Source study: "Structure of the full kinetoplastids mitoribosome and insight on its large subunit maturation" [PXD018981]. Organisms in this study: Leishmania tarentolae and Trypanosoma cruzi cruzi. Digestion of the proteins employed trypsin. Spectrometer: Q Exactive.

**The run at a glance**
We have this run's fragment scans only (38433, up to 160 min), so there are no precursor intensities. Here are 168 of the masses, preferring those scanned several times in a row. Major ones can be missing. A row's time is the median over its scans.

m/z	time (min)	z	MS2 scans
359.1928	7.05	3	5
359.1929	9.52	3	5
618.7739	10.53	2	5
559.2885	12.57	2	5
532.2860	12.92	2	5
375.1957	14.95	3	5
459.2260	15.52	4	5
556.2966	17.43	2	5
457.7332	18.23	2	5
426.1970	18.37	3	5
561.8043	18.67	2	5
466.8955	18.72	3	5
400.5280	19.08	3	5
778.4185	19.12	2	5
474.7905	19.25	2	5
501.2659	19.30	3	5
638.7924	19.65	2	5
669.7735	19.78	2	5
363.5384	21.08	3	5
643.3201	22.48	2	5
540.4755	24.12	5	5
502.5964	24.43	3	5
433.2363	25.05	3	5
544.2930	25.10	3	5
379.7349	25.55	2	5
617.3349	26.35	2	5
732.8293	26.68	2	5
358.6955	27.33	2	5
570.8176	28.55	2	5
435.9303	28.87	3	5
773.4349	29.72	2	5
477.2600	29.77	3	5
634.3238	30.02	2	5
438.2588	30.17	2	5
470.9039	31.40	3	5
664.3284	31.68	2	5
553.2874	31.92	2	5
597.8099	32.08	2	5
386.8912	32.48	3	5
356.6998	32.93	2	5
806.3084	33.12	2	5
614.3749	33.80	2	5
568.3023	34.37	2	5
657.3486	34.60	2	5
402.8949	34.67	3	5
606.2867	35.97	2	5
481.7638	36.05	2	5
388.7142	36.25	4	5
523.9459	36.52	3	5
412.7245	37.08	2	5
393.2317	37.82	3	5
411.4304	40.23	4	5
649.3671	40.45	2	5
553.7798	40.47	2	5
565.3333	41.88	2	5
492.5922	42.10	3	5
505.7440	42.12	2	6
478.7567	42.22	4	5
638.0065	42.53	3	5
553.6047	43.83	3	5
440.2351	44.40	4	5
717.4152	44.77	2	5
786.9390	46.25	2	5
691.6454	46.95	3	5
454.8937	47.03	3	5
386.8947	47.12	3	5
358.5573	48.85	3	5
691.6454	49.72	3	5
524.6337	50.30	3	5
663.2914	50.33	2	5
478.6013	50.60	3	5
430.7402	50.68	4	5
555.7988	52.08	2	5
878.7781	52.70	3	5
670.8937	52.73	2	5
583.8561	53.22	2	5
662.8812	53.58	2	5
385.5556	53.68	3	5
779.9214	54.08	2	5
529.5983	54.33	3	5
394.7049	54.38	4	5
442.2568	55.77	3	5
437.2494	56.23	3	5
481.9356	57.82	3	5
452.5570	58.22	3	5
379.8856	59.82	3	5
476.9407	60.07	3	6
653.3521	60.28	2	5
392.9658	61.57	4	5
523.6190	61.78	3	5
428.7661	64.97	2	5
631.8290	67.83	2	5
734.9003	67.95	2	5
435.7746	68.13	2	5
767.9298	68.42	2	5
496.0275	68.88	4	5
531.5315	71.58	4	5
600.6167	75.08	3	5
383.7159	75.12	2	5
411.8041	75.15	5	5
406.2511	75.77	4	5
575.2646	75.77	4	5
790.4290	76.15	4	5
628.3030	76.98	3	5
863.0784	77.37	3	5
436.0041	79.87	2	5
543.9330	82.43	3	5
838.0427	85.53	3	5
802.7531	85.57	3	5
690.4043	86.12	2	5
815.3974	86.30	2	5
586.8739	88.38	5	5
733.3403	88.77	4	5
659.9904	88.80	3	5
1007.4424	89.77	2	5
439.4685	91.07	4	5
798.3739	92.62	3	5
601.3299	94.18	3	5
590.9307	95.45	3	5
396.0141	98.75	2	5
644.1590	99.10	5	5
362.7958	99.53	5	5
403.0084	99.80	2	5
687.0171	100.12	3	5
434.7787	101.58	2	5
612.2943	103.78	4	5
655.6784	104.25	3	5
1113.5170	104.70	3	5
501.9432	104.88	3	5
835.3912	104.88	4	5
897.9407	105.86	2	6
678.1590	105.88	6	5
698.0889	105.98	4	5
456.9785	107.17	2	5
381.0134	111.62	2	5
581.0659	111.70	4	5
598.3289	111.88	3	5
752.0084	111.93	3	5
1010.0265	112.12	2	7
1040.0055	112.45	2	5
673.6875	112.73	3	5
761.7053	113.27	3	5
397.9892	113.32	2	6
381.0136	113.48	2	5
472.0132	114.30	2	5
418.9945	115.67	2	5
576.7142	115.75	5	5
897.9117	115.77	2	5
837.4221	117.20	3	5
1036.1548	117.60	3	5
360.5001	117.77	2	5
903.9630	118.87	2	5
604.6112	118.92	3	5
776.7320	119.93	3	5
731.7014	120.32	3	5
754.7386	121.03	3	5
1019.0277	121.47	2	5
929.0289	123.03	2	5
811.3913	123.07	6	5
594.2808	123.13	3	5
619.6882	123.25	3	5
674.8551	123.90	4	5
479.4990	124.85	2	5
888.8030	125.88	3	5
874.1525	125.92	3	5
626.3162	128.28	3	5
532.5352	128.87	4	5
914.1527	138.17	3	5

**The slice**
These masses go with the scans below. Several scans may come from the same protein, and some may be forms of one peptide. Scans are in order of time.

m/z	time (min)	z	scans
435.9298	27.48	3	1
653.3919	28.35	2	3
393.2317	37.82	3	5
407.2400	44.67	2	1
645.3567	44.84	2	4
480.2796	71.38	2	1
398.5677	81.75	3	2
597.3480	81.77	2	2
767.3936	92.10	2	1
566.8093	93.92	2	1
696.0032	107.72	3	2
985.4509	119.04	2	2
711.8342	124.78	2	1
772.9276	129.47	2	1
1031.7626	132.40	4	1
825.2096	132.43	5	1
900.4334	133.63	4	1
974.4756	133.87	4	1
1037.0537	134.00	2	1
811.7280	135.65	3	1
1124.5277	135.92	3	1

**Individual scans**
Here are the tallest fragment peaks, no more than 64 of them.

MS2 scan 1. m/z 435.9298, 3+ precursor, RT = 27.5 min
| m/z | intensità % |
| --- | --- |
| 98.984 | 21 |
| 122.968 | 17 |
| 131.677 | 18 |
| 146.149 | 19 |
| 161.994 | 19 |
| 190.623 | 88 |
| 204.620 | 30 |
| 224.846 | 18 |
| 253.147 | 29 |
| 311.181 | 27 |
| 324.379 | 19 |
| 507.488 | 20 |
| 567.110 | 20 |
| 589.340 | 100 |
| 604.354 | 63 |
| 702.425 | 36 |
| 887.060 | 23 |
Top candidate: GRPPPVIGQTRK, probability 90%
Source protein: Putative 50S ribosomal protein L17 (C3747_106g24, A0A2V2V8W0, Trypanosoma cruzi)
Fragment matches:
m/z 204.620: b(4) 2+
m/z 253.147: b(5) 2+
m/z 311.181: b(3)
m/z 589.340: y(5)
m/z 604.354: b(6)
m/z 702.425: y(6)

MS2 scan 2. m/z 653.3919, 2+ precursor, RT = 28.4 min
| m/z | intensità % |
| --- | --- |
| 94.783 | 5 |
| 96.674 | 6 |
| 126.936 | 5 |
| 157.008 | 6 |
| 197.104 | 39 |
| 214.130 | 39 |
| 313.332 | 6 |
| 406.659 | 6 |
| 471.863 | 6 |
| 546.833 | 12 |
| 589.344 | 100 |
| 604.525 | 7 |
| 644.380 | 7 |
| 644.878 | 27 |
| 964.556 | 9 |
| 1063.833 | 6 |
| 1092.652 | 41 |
Top candidate: GRPPPVIGQTRK, probability 60%
Source protein: Putative 50S ribosomal protein L17 (C3747_106g24, A0A2V2V8W0, Trypanosoma cruzi), if the peptide is right
Fragment matches:
m/z 197.104: b(2)-NH3
m/z 214.130: b(2)
m/z 546.833: y(10) 2+
m/z 589.344: y(5)
m/z 644.380: prec-H2O 2+
m/z 644.878: prec-NH3 2+
m/z 1092.652: y(10)

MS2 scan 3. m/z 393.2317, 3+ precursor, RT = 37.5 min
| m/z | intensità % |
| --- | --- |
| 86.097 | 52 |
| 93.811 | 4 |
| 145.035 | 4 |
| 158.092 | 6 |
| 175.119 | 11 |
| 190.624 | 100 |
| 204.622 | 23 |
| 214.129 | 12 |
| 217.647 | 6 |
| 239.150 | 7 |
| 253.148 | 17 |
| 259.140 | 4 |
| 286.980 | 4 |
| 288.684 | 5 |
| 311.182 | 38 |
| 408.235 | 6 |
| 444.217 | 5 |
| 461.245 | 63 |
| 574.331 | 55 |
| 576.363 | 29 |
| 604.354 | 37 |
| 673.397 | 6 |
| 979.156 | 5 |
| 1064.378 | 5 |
Relative to scan 1, the neutral mass is about 128.09 Da lighter. Recurring here: scan 1's b(3), b(4) 2+, b(5) 2+ and b(6). Moved by the same mass: that scan's y(5) to 461.245 (y(4) here), y(6) to 574.331 (y(5) here).
Top candidate: GRPPPVIGQTR, probability 99%
Source protein: Putative 50S ribosomal protein L17 (C3747_106g24, A0A2V2V8W0, Trypanosoma cruzi)
Fragment matches:
m/z 86.097: imm(L/I)
m/z 158.092: y(1)-NH3
m/z 175.119: y(1)
m/z 204.622: b(4) 2+
m/z 214.129: b(2)
m/z 253.148: b(5) 2+
m/z 259.140: y(2)-NH3
m/z 311.182: b(3)
m/z 408.235: b(4)
m/z 444.217: y(4)-NH3
m/z 461.245: y(4)
m/z 574.331: y(5)
m/z 576.363: a(6)
m/z 604.354: b(6)
m/z 673.397: y(6)

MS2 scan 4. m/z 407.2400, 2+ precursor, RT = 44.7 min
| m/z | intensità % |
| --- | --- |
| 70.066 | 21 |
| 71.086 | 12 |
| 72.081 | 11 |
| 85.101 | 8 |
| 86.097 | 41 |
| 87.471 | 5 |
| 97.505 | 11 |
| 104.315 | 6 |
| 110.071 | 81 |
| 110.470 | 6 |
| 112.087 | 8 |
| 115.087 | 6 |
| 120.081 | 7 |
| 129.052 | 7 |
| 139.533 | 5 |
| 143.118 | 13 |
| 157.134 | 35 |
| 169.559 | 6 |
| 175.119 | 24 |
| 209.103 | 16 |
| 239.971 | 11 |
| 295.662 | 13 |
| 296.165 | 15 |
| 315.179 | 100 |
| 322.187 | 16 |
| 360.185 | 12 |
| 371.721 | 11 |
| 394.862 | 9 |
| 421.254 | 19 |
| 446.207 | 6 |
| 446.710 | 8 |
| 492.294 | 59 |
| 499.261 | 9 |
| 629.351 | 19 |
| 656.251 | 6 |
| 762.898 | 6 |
Top candidate: ALHAFVR, probability 85%
Source protein: Putative mitochondrial RNA binding protein (C3747_73g110, A0A2V2WNM0, Trypanosoma cruzi)
Fragment matches:
m/z 72.081: imm(V)
m/z 86.097: imm(L/I)
m/z 110.071: imm(H)
m/z 112.087: imm(R-NH3)
m/z 120.081: imm(F)
m/z 157.134: a(2)
m/z 175.119: y(1)
m/z 209.103: int(HA)
m/z 315.179: y(5) 2+
m/z 322.187: b(3)
m/z 371.721: y(6) 2+
m/z 421.254: y(3)
m/z 492.294: y(4)
m/z 629.351: y(5)

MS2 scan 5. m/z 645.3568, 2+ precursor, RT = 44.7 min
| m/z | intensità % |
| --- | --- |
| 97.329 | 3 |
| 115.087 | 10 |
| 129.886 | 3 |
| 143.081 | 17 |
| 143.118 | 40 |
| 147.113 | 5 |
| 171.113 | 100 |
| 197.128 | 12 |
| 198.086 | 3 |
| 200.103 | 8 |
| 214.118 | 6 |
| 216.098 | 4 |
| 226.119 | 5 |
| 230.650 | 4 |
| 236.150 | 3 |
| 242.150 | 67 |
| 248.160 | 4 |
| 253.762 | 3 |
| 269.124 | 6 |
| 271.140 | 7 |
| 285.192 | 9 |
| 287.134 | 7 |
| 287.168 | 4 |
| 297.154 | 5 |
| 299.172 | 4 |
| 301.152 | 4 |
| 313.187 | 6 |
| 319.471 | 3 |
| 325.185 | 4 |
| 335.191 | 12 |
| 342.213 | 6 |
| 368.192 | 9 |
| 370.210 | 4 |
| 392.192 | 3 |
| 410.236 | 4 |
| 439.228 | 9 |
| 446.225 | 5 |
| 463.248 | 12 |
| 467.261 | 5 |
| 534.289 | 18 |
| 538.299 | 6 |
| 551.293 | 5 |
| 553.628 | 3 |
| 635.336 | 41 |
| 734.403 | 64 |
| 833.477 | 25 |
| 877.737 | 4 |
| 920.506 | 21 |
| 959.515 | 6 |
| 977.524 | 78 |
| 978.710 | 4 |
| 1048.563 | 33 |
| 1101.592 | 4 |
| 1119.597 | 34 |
Top candidate: no peptide assigned

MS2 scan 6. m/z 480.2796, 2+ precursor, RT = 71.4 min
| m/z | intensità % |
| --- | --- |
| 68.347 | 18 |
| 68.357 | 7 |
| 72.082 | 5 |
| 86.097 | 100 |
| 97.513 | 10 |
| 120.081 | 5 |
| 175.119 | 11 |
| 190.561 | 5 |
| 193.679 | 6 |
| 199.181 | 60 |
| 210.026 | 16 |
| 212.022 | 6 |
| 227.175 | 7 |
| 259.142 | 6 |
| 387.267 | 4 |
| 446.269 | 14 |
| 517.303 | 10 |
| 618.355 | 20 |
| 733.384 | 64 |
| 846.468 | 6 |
Top candidate: LIDTAGLTR, probability 99%
Source protein: Putative small GTP-binding protein (C3747_140g94, A0A2V2WBD6, Trypanosoma cruzi)
Fragment matches:
m/z 86.097: imm(L/I)
m/z 175.119: y(1)
m/z 199.181: a(2)
m/z 227.175: b(2)
m/z 259.142: y(2)-NH3
m/z 446.269: y(4)
m/z 517.303: y(5)
m/z 618.355: y(6)
m/z 733.384: y(7)
m/z 846.468: y(8)

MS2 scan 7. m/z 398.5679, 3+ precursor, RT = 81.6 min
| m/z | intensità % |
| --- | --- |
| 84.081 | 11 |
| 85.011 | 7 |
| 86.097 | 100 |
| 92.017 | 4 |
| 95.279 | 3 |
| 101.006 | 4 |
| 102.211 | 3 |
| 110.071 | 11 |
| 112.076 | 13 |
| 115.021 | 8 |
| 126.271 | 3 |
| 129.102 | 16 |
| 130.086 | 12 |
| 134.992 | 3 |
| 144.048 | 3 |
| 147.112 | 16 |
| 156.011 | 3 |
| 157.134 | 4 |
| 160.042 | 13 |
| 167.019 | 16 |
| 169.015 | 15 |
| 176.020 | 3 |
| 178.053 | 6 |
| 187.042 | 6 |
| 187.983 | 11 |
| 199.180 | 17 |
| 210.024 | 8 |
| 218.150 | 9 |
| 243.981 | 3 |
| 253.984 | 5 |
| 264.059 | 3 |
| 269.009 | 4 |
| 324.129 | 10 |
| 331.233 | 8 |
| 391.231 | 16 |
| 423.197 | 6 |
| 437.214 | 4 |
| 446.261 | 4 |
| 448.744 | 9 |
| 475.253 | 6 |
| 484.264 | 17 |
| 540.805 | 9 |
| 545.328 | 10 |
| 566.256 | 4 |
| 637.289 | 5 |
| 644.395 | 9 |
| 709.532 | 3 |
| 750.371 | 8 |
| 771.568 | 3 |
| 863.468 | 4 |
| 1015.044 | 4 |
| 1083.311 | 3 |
Top candidate: ILADHVVDLAK, probability 99%
Source protein: Putative 50S ribosomal protein L17 (C3747_106g24, A0A2V2V8W0, Trypanosoma cruzi)
Fragment matches:
m/z 84.081: imm(K-NH3)
m/z 86.097: imm(L/I)
m/z 110.071: imm(H)
m/z 129.102: y(1)-H2O
m/z 130.086: y(1)-NH3
m/z 147.112: y(1)
m/z 199.180: a(2)
m/z 218.150: y(2)
m/z 324.129: int(ADH)
m/z 331.233: y(3)
m/z 391.231: y(7) 2+
m/z 423.197: int(ADHV)
m/z 437.214: int(LADH)
m/z 446.261: y(4)
m/z 448.744: y(8) 2+
m/z 475.253: y(9)-H2O 2+
m/z 484.264: y(9) 2+
m/z 540.805: y(10) 2+
m/z 545.328: y(5)
m/z 644.395: y(6)
m/z 863.468: b(8)

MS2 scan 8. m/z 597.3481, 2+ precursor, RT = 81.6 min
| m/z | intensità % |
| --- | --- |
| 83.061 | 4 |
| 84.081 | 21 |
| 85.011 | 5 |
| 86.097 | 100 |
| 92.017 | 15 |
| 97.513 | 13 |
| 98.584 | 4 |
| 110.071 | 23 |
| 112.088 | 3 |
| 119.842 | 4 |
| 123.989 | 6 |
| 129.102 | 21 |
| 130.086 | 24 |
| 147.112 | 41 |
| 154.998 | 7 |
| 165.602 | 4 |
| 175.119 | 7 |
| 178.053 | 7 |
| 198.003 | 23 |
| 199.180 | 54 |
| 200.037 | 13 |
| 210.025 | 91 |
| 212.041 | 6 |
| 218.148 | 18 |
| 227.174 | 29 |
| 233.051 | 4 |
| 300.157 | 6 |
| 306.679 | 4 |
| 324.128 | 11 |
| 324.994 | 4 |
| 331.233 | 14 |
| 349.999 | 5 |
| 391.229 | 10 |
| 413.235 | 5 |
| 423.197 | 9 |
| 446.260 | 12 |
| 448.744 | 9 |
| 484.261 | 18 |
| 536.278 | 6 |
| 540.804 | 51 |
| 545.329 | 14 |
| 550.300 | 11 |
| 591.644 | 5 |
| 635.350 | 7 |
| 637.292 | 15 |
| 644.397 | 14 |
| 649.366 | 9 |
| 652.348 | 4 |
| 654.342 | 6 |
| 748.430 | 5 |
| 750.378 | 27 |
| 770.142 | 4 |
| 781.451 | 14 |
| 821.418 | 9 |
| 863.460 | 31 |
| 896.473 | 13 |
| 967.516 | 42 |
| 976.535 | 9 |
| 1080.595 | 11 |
Same neutral mass as scan 7, in a different charge state and at about the same time. The peaks in common include scan 7's y(3), y(4), y(5), y(6), y(7) 2+, y(8) 2+, y(9) 2+ and y(10) 2+.
Top candidate: ILADHVVDLAK, probability 99%
Source protein: Putative 50S ribosomal protein L17 (C3747_106g24, A0A2V2V8W0, Trypanosoma cruzi)
Fragment matches:
m/z 84.081: imm(K-NH3)
m/z 86.097: imm(L/I)
m/z 110.071: imm(H)
m/z 129.102: y(1)-H2O
m/z 130.086: y(1)-NH3
m/z 147.112: y(1)
m/z 199.180: a(2)
m/z 218.148: y(2)
m/z 227.174: b(2)
m/z 300.157: int(LAD)
m/z 324.128: int(ADH)
m/z 331.233: y(3)
m/z 391.229: y(7) 2+
m/z 413.235: b(4)
m/z 423.197: int(ADHV)
m/z 446.260: y(4)
m/z 448.744: y(8) 2+
m/z 484.261: y(9) 2+
m/z 540.804: y(10) 2+
m/z 545.329: y(5)
m/z 550.300: b(5)
m/z 644.397: y(6)
m/z 649.366: b(6)
m/z 748.430: b(7)
m/z 781.451: y(7)
m/z 863.460: b(8)
m/z 896.473: y(8)
m/z 967.516: y(9)
m/z 976.535: b(9)
m/z 1080.595: y(10)

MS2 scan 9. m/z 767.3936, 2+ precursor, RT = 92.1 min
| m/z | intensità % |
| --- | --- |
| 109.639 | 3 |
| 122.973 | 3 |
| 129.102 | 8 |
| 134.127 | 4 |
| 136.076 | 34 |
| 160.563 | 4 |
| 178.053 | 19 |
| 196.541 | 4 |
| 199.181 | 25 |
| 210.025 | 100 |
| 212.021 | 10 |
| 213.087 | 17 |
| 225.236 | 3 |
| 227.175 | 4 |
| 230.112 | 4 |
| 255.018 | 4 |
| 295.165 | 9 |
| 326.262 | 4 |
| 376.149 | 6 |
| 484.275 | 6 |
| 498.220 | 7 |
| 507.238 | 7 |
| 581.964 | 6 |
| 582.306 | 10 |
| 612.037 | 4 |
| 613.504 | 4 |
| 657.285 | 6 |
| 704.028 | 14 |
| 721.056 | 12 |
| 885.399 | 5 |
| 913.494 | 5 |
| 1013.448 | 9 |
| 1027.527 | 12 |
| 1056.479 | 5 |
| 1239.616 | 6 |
Top candidate: LIQEVKDSNPDYI, probability 90%
Source protein: Putative small GTP-binding protein (C3747_140g94, A0A2V2WBD6, Trypanosoma cruzi)
Fragment matches:
m/z 136.076: imm(Y)
m/z 199.181: a(2)
m/z 227.175: b(2)
m/z 295.165: y(2)
m/z 376.149: int(PDY)
m/z 484.275: b(4)
m/z 507.238: y(4)
m/z 913.494: b(8)
m/z 1027.527: b(9)
m/z 1239.616: b(11)

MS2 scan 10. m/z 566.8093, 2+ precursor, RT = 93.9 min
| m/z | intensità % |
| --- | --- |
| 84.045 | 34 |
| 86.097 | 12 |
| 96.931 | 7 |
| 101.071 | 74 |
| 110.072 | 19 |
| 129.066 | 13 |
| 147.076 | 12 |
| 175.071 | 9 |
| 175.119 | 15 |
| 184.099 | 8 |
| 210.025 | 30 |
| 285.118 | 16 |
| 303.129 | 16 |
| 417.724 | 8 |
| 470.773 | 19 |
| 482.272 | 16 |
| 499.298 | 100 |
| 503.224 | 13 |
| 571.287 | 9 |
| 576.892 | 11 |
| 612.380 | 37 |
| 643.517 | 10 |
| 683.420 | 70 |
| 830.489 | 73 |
Top candidate: SSQFALPLNR, probability 99%
Source protein: Putative small GTP-binding protein (C3747_140g94, A0A2V2WBD6, Trypanosoma cruzi)
Fragment matches:
m/z 84.045: imm(Q-NH3)
m/z 86.097: imm(L/I)
m/z 101.071: imm(Q)
m/z 147.076: a(2)
m/z 175.071: b(2)
m/z 175.119: y(1)
m/z 285.118: b(3)-H2O
m/z 303.129: b(3)
m/z 482.272: y(4)-NH3
m/z 499.298: y(4)
m/z 503.224: b(5)-H2O
m/z 612.380: y(5)
m/z 683.420: y(6)
m/z 830.489: y(7)

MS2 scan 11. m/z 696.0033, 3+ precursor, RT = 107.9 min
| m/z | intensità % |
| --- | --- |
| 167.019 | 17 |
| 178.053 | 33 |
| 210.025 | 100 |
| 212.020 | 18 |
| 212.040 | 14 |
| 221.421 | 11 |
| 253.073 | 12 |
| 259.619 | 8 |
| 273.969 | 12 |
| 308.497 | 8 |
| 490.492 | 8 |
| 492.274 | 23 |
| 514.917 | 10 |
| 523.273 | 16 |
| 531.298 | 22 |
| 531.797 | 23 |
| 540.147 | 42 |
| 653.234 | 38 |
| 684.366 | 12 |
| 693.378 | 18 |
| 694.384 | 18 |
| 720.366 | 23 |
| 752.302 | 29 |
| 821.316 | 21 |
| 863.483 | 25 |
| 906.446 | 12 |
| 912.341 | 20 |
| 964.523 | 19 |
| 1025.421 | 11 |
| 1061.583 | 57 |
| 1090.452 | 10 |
Top candidate: C[+39.9949]HSGDIVC[+57.0215]LPTGIAVGHGPR, probability 35%
Source protein: Putative mitochondrial RNA binding protein (C3747_73g110, A0A2V2WNM0, Trypanosoma cruzi), if the peptide is right
Fragment matches:
m/z 253.073: a(2)
m/z 523.273: y(5)
m/z 531.298: y(11) 2+
m/z 531.797: y(11) 2+ iso1
m/z 540.147: b(5)
m/z 653.234: b(6)
m/z 693.378: y(7)
m/z 752.302: b(7)
m/z 863.483: y(9)
m/z 912.341: b(8)
m/z 964.523: y(10)
m/z 1025.421: b(9)
m/z 1061.583: y(11)

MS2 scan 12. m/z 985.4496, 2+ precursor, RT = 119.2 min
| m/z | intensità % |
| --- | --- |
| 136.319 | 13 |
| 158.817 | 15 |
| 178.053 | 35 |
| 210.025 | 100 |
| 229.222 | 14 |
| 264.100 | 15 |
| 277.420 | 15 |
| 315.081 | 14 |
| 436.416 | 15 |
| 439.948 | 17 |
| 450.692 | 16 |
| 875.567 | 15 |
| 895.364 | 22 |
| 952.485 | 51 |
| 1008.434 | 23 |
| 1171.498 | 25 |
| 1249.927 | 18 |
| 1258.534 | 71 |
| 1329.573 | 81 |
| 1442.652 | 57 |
Top candidate: GAGGPSTLASYLQDTESC[+57.0215]R, probability 90%
Source protein: Putative mitochondrial RNA binding protein (C3747_73g110, A0A2V2WNM0, Trypanosoma cruzi)
Fragment matches:
m/z 895.364: y(7)
m/z 1008.434: y(8)
m/z 1171.498: y(9)
m/z 1258.534: y(10)
m/z 1329.573: y(11)
m/z 1442.652: y(12)

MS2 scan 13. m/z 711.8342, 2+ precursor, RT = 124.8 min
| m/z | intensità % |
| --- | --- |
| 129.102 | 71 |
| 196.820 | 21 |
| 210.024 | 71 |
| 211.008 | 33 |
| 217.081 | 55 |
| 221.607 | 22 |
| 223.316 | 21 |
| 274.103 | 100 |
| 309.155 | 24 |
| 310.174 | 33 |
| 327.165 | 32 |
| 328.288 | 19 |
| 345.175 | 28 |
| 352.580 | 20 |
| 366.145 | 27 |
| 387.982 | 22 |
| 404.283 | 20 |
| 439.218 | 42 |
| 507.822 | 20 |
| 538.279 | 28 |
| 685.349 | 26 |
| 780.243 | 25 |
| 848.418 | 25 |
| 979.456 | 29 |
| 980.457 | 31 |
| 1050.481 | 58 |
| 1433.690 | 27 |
Top candidate: TDGVAMYFVEYK, probability 99%
Source protein: Putative 50S ribosomal protein L17 (C3747_106g24, A0A2V2V8W0, Trypanosoma cruzi)
Fragment matches:
m/z 129.102: y(1)-H2O
m/z 217.081: b(2)
m/z 274.103: b(3)
m/z 310.174: y(2)
m/z 366.145: int(AMY)
m/z 439.218: y(3)
m/z 538.279: y(4)
m/z 685.349: y(5)
m/z 848.418: y(6)
m/z 979.456: y(7)
m/z 980.457: y(7) iso1
m/z 1050.481: y(8)

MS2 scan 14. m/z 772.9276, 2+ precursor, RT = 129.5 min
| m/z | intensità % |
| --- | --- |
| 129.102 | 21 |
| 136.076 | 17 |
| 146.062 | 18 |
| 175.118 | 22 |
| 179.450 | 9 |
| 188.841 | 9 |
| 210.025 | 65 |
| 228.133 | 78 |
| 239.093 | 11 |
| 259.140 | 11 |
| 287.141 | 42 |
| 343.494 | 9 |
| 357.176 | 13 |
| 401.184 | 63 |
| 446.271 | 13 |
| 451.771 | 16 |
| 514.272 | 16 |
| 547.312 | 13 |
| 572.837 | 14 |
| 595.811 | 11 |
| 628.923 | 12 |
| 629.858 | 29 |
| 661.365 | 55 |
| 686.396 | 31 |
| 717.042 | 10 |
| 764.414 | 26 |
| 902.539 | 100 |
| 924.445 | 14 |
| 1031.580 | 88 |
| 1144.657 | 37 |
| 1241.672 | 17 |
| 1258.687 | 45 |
Top candidate: [+42.0106]-MINLEKLNTGITR, probability 99%
Source protein: Uncharacterized protein (C3747_155g26, A0A2V2W819, Trypanosoma cruzi)
Fragment matches:
m/z 146.062: a(1)
m/z 175.118: y(1)
m/z 228.133: int(IN)
m/z 259.140: y(2)-NH3
m/z 287.141: b(2)
m/z 357.176: int(NLE)
m/z 401.184: b(3)
m/z 446.271: y(4)
m/z 451.771: y(8) 2+
m/z 514.272: b(4)
m/z 547.312: y(5)
m/z 572.837: y(10) 2+
m/z 629.858: y(11) 2+
m/z 661.365: y(6)
m/z 686.396: y(12) 2+
m/z 764.414: prec-NH3 2+
m/z 902.539: y(8)
m/z 1031.580: y(9)
m/z 1144.657: y(10)
m/z 1241.672: y(11)-NH3

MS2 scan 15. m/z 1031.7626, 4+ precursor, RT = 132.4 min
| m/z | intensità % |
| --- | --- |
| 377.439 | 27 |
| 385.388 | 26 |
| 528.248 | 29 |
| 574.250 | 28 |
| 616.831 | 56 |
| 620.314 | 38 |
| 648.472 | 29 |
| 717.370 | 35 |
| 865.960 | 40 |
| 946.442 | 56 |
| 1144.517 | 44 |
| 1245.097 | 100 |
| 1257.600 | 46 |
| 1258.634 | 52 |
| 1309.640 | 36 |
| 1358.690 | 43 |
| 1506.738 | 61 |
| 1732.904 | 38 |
Top candidate: ARFAGVDDNPTITFKPWETSEPLMADYGWQRGQLPK via the M+2 peak, probability 60%
Source protein: Putative 50S ribosomal protein L17 (C3747_106g24, A0A2V2V8W0, Trypanosoma cruzi), if the peptide is right
Fragment matches:
m/z 528.248: int(PLMAD)
m/z 616.831: y(10) 2+
m/z 620.314: b(12)-H2O 2+
m/z 717.370: b(7)
m/z 865.960: b(16) 2+
m/z 946.442: b(9)
m/z 1144.517: b(11)
m/z 1245.097: y(21) 2+
m/z 1257.600: b(12)
m/z 1358.690: b(13)

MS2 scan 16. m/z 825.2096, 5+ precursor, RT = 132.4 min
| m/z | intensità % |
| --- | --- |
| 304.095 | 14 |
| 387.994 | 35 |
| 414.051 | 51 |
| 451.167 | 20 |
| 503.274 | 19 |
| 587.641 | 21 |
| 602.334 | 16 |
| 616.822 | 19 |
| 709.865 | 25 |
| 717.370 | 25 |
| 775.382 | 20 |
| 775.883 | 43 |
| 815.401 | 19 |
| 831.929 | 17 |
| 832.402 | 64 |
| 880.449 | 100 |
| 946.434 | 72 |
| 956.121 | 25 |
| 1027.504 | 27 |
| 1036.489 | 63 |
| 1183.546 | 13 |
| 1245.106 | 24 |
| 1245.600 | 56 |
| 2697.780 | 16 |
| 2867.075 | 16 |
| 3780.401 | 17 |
Top candidate: ARFAGVDDNPTITFKPWETSEPLMADYGWQRGQLPK, probability 90%
Source protein: Putative 50S ribosomal protein L17 (C3747_106g24, A0A2V2V8W0, Trypanosoma cruzi)
Fragment matches:
m/z 503.274: b(5)
m/z 602.334: b(6)
m/z 616.822: y(10) 2+
m/z 709.865: y(12) 2+
m/z 717.370: b(7)
m/z 775.382: y(13) 2+
m/z 831.929: y(14) 2+
m/z 832.402: b(8)
m/z 880.449: y(15) 2+
m/z 946.434: b(9)
m/z 1245.106: y(21) 2+
m/z 1245.600: y(21) 2+ iso1

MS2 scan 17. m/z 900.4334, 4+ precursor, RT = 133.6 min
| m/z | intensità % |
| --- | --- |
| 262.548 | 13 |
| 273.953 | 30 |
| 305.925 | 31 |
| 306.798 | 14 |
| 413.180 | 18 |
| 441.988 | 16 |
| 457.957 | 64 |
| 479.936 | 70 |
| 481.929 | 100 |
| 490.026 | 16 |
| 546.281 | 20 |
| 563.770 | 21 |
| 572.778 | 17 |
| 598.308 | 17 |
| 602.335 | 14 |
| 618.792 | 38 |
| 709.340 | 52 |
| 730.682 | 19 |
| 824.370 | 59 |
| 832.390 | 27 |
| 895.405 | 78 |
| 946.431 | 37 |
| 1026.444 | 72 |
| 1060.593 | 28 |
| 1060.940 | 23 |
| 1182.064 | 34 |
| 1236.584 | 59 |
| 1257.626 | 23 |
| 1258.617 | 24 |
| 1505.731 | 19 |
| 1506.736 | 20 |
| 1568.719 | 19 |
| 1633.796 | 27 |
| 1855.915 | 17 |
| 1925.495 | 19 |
Compared with scan 16, the neutral mass is about 523.31 Da lighter. Shared peaks include that scan's b(6), b(8) and b(9). Moved by the same mass, divided by the ion's charge: that scan's y(15) 2+ to 618.792 (y(10) 2+ here).
Top candidate: ARFAGVDDNPTITFKPWETSEPLMADYGWQR, probability 90%
Source protein: Putative 50S ribosomal protein L17 (C3747_106g24, A0A2V2V8W0, Trypanosoma cruzi)
Fragment matches:
m/z 413.180: int(PWE)
m/z 546.281: y(4)
m/z 563.770: b(11)-H2O 2+
m/z 572.778: b(11) 2+
m/z 602.335: b(6)
m/z 618.792: y(10) 2+
m/z 709.340: y(5)
m/z 824.370: y(6)
m/z 832.390: b(8)
m/z 895.405: y(7)
m/z 946.431: b(9)
m/z 1026.444: y(8)
m/z 1182.064: b(21) 2+
m/z 1236.584: y(10)
m/z 1257.626: b(12)
m/z 1505.731: b(14)
m/z 1506.736: b(14) iso1
m/z 1568.719: y(27)-NH3 2+

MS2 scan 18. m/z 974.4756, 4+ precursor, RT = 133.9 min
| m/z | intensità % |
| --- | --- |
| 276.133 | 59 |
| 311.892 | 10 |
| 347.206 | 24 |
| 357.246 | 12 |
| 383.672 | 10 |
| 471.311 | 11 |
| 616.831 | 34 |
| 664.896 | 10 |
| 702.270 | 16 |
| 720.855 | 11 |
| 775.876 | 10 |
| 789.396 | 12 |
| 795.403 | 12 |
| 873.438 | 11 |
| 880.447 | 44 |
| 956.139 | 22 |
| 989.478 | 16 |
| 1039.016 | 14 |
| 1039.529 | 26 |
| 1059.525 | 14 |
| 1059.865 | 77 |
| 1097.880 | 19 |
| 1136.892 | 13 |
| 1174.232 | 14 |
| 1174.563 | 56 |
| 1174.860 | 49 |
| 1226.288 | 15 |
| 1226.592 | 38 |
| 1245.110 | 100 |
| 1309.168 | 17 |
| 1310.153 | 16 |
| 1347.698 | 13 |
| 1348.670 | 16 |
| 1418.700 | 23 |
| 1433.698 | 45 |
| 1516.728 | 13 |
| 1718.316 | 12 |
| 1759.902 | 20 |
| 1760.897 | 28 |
Compared with scan 16, this peptide measures about 227.14 Da lighter. The peaks in common include scan 16's y(10) 2+, y(15) 2+ and y(21) 2+. Moved by the same mass: scan 16's b(5) to 276.133 (b(3) here).
Top candidate: FAGVDDNPTITFKPWETSEPLMADYGWQRGQLPK, probability 90%
Source protein: Putative 50S ribosomal protein L17 (C3747_106g24, A0A2V2V8W0, Trypanosoma cruzi)
Fragment matches:
m/z 276.133: b(3)
m/z 357.246: y(3)
m/z 616.831: y(10) 2+
m/z 702.270: b(7)-NH3
m/z 880.447: y(15) 2+
m/z 1039.016: y(18) 2+
m/z 1059.525: y(27) 3+
m/z 1174.232: y(30) 3+
m/z 1174.563: y(30) 3+ iso1
m/z 1245.110: y(21) 2+
m/z 1309.168: y(22) 2+
m/z 1347.698: y(11)
m/z 1418.700: y(12)
m/z 1759.902: y(15)
m/z 1760.897: y(15) iso1

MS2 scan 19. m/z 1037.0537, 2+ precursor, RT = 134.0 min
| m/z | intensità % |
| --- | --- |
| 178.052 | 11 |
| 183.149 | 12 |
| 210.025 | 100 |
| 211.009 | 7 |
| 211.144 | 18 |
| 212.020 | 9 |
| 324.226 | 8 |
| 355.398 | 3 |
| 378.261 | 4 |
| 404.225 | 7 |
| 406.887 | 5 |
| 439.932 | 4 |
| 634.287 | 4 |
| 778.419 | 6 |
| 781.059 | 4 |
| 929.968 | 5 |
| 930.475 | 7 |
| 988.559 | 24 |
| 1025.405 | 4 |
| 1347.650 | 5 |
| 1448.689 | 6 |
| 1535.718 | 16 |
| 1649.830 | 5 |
Top candidate: TLPLLSTDEDPLFVQTQR, probability 90%
Source protein: Mitochondrial RNA binding protein (ECC02_003965, A0A7J6Y878, Trypanosoma cruzi)
Fragment matches:
m/z 324.226: int(LPL)
m/z 404.225: y(3)
m/z 778.419: y(6)
m/z 929.968: y(16) 2+
m/z 930.475: y(16) 2+ iso1
m/z 988.559: y(8)
m/z 1347.650: y(11)
m/z 1448.689: y(12)
m/z 1535.718: y(13)

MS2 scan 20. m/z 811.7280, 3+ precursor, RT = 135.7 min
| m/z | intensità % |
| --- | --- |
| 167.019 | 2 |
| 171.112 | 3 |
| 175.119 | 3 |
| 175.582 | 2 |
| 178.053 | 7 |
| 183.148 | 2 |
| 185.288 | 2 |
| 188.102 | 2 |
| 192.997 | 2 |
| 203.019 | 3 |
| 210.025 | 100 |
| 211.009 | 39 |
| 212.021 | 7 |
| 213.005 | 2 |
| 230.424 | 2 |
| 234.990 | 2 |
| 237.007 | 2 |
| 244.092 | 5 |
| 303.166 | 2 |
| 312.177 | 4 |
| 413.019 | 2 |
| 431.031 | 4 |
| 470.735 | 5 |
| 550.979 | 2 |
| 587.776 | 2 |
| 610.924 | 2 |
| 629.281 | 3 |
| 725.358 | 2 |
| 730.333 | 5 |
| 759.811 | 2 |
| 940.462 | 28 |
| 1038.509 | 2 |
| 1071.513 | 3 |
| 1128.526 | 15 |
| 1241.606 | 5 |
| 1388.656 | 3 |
Top candidate: VADQMASIGATFLGMPLTGMEHR, probability 90%
Source protein: Putative mitochondrial RNA binding protein (C3747_73g110, A0A2V2WNM0, Trypanosoma cruzi)
Fragment matches:
m/z 171.112: b(2)
m/z 175.119: y(1)
m/z 312.177: y(2)
m/z 470.735: y(8) 2+
m/z 629.281: y(5)
m/z 730.333: y(6)
m/z 940.462: y(8)
m/z 1071.513: y(9)
m/z 1128.526: y(10)
m/z 1241.606: y(11)

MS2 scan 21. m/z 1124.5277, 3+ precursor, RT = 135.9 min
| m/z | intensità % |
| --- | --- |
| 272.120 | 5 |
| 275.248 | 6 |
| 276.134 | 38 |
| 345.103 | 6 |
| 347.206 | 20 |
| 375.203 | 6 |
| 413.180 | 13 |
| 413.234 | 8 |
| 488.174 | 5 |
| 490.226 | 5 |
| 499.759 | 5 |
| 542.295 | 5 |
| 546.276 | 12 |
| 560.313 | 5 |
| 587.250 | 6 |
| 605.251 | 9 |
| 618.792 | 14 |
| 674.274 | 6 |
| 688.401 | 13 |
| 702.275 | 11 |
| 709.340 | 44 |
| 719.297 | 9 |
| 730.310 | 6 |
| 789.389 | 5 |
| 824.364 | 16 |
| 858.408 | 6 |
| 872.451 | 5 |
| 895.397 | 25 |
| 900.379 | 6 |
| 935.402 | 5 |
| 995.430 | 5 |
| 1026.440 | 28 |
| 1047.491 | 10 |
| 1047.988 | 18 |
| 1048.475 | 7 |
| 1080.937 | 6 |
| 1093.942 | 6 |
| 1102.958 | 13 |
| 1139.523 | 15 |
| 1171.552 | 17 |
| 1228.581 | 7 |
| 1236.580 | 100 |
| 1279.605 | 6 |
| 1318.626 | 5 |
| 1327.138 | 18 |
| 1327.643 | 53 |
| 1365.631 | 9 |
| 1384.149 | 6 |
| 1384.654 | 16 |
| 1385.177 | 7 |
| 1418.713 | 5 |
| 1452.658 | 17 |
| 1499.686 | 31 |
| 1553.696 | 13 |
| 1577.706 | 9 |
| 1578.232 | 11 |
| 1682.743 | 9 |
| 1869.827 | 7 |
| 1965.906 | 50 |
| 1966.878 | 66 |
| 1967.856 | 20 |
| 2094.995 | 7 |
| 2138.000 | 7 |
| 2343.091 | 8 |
Compared with scan 17, this peptide measures about 227.14 Da lighter. Recurring here: that scan's y(4), y(5), y(6), y(7), y(8), y(10) and y(10) 2+. Moved by the same mass: that scan's b(8) to 605.251 (b(6) here), b(9) to 719.297 (b(7) here).
Top candidate: FAGVDDNPTITFKPWETSEPLMADYGWQR, probability 99%
Source protein: Putative 50S ribosomal protein L17 (C3747_106g24, A0A2V2V8W0, Trypanosoma cruzi)
Fragment matches:
m/z 276.134: b(3)
m/z 345.103: int(DDN)
m/z 347.206: a(4)
m/z 375.203: b(4)
m/z 413.180: int(PWE)
m/z 490.226: b(5)
m/z 546.276: y(4)
m/z 587.250: b(6)-H2O
m/z 605.251: b(6)
m/z 618.792: y(10) 2+
m/z 688.401: int(PTITFK)
m/z 702.275: b(7)-NH3
m/z 709.340: y(5)
m/z 719.297: b(7)
m/z 824.364: y(6)
m/z 895.397: y(7)
m/z 900.379: b(9)-NH3
m/z 1026.440: y(8)
m/z 1047.491: y(17) 2+
m/z 1047.988: y(17) 2+ iso1
m/z 1139.523: y(9)
m/z 1171.552: y(19) 2+
m/z 1236.580: y(10)
m/z 1318.626: y(22)-NH3 2+
m/z 1327.138: y(22) 2+
m/z 1327.643: y(22) 2+ iso1
m/z 1365.631: y(11)
m/z 1384.149: y(23) 2+
m/z 1384.654: y(23) 2+ iso1
m/z 1452.658: y(12)
m/z 1553.696: y(13)
m/z 1682.743: y(14)
m/z 1965.906: y(16)

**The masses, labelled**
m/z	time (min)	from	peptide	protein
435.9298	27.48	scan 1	GRPPPVIGQTRK	Putative 50S ribosomal protein L17 (A0A2V2V8W0)
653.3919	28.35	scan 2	GRPPPVIGQTRK (uncertain)	Putative 50S ribosomal protein L17 (A0A2V2V8W0), if the peptide is right
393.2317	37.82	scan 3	GRPPPVIGQTR	Putative 50S ribosomal protein L17 (A0A2V2V8W0)
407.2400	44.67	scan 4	ALHAFVR	Putative mitochondrial RNA binding protein (A0A2V2WNM0)
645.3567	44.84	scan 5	unlabelled	-
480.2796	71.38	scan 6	LIDTAGLTR	Putative small GTP-binding protein (A0A2V2WBD6)
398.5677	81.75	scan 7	ILADHVVDLAK	Putative 50S ribosomal protein L17 (A0A2V2V8W0)
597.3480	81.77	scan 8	ILADHVVDLAK	Putative 50S ribosomal protein L17 (A0A2V2V8W0)
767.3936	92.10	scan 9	LIQEVKDSNPDYI	Putative small GTP-binding protein (A0A2V2WBD6)
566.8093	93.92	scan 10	SSQFALPLNR	Putative small GTP-binding protein (A0A2V2WBD6)
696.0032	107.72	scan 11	C[+39.9949]HSGDIVC[+57.0215]LPTGIAVGHGPR (only a guess)	Putative mitochondrial RNA binding protein (A0A2V2WNM0), if the peptide is right
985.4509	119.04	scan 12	GAGGPSTLASYLQDTESC[+57.0215]R	Putative mitochondrial RNA binding protein (A0A2V2WNM0)
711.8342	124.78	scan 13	TDGVAMYFVEYK	Putative 50S ribosomal protein L17 (A0A2V2V8W0)
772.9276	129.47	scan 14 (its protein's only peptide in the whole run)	[+42.0106]-MINLEKLNTGITR	Uncharacterized protein (A0A2V2W819) (rests on one peptide)
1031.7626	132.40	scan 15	ARFAGVDDNPTITFKPWETSEPLMADYGWQRGQLPK via the M+2 peak (uncertain)	Putative 50S ribosomal protein L17 (A0A2V2V8W0), if the peptide is right
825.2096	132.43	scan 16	ARFAGVDDNPTITFKPWETSEPLMADYGWQRGQLPK	Putative 50S ribosomal protein L17 (A0A2V2V8W0)
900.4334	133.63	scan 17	ARFAGVDDNPTITFKPWETSEPLMADYGWQR	Putative 50S ribosomal protein L17 (A0A2V2V8W0)
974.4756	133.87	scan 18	FAGVDDNPTITFKPWETSEPLMADYGWQRGQLPK	Putative 50S ribosomal protein L17 (A0A2V2V8W0)
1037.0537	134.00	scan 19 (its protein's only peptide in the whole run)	TLPLLSTDEDPLFVQTQR	Mitochondrial RNA binding protein (A0A7J6Y878) (rests on one peptide)
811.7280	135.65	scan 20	VADQMASIGATFLGMPLTGMEHR	Putative mitochondrial RNA binding protein (A0A2V2WNM0)
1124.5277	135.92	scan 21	FAGVDDNPTITFKPWETSEPLMADYGWQR	Putative 50S ribosomal protein L17 (A0A2V2V8W0)

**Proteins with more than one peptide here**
- Scans 1, 3, 7, 8, 13, 16, 17, 18 and 21: 8 peptides of Putative 50S ribosomal protein L17 (C3747_106g24, A0A2V2V8W0, Trypanosoma cruzi). These scans cover residues 9-56, 94-104 and 154-165 of its 301 residues. Scans 2 and 15 may belong here too.
- Scans 4, 12 and 20: 3 peptides of Putative mitochondrial RNA binding protein (C3747_73g110, A0A2V2WNM0, Trypanosoma cruzi). These scans cover residues 10-16, 72-94 and 107-125 of its 309 residues. Scan 11 may belong here too.
- Scans 6, 9 and 10: 3 peptides of Putative small GTP-binding protein (C3747_140g94, A0A2V2WBD6, Trypanosoma cruzi). These scans cover residues 38-47, 354-362 and 559-571 of its 571 residues.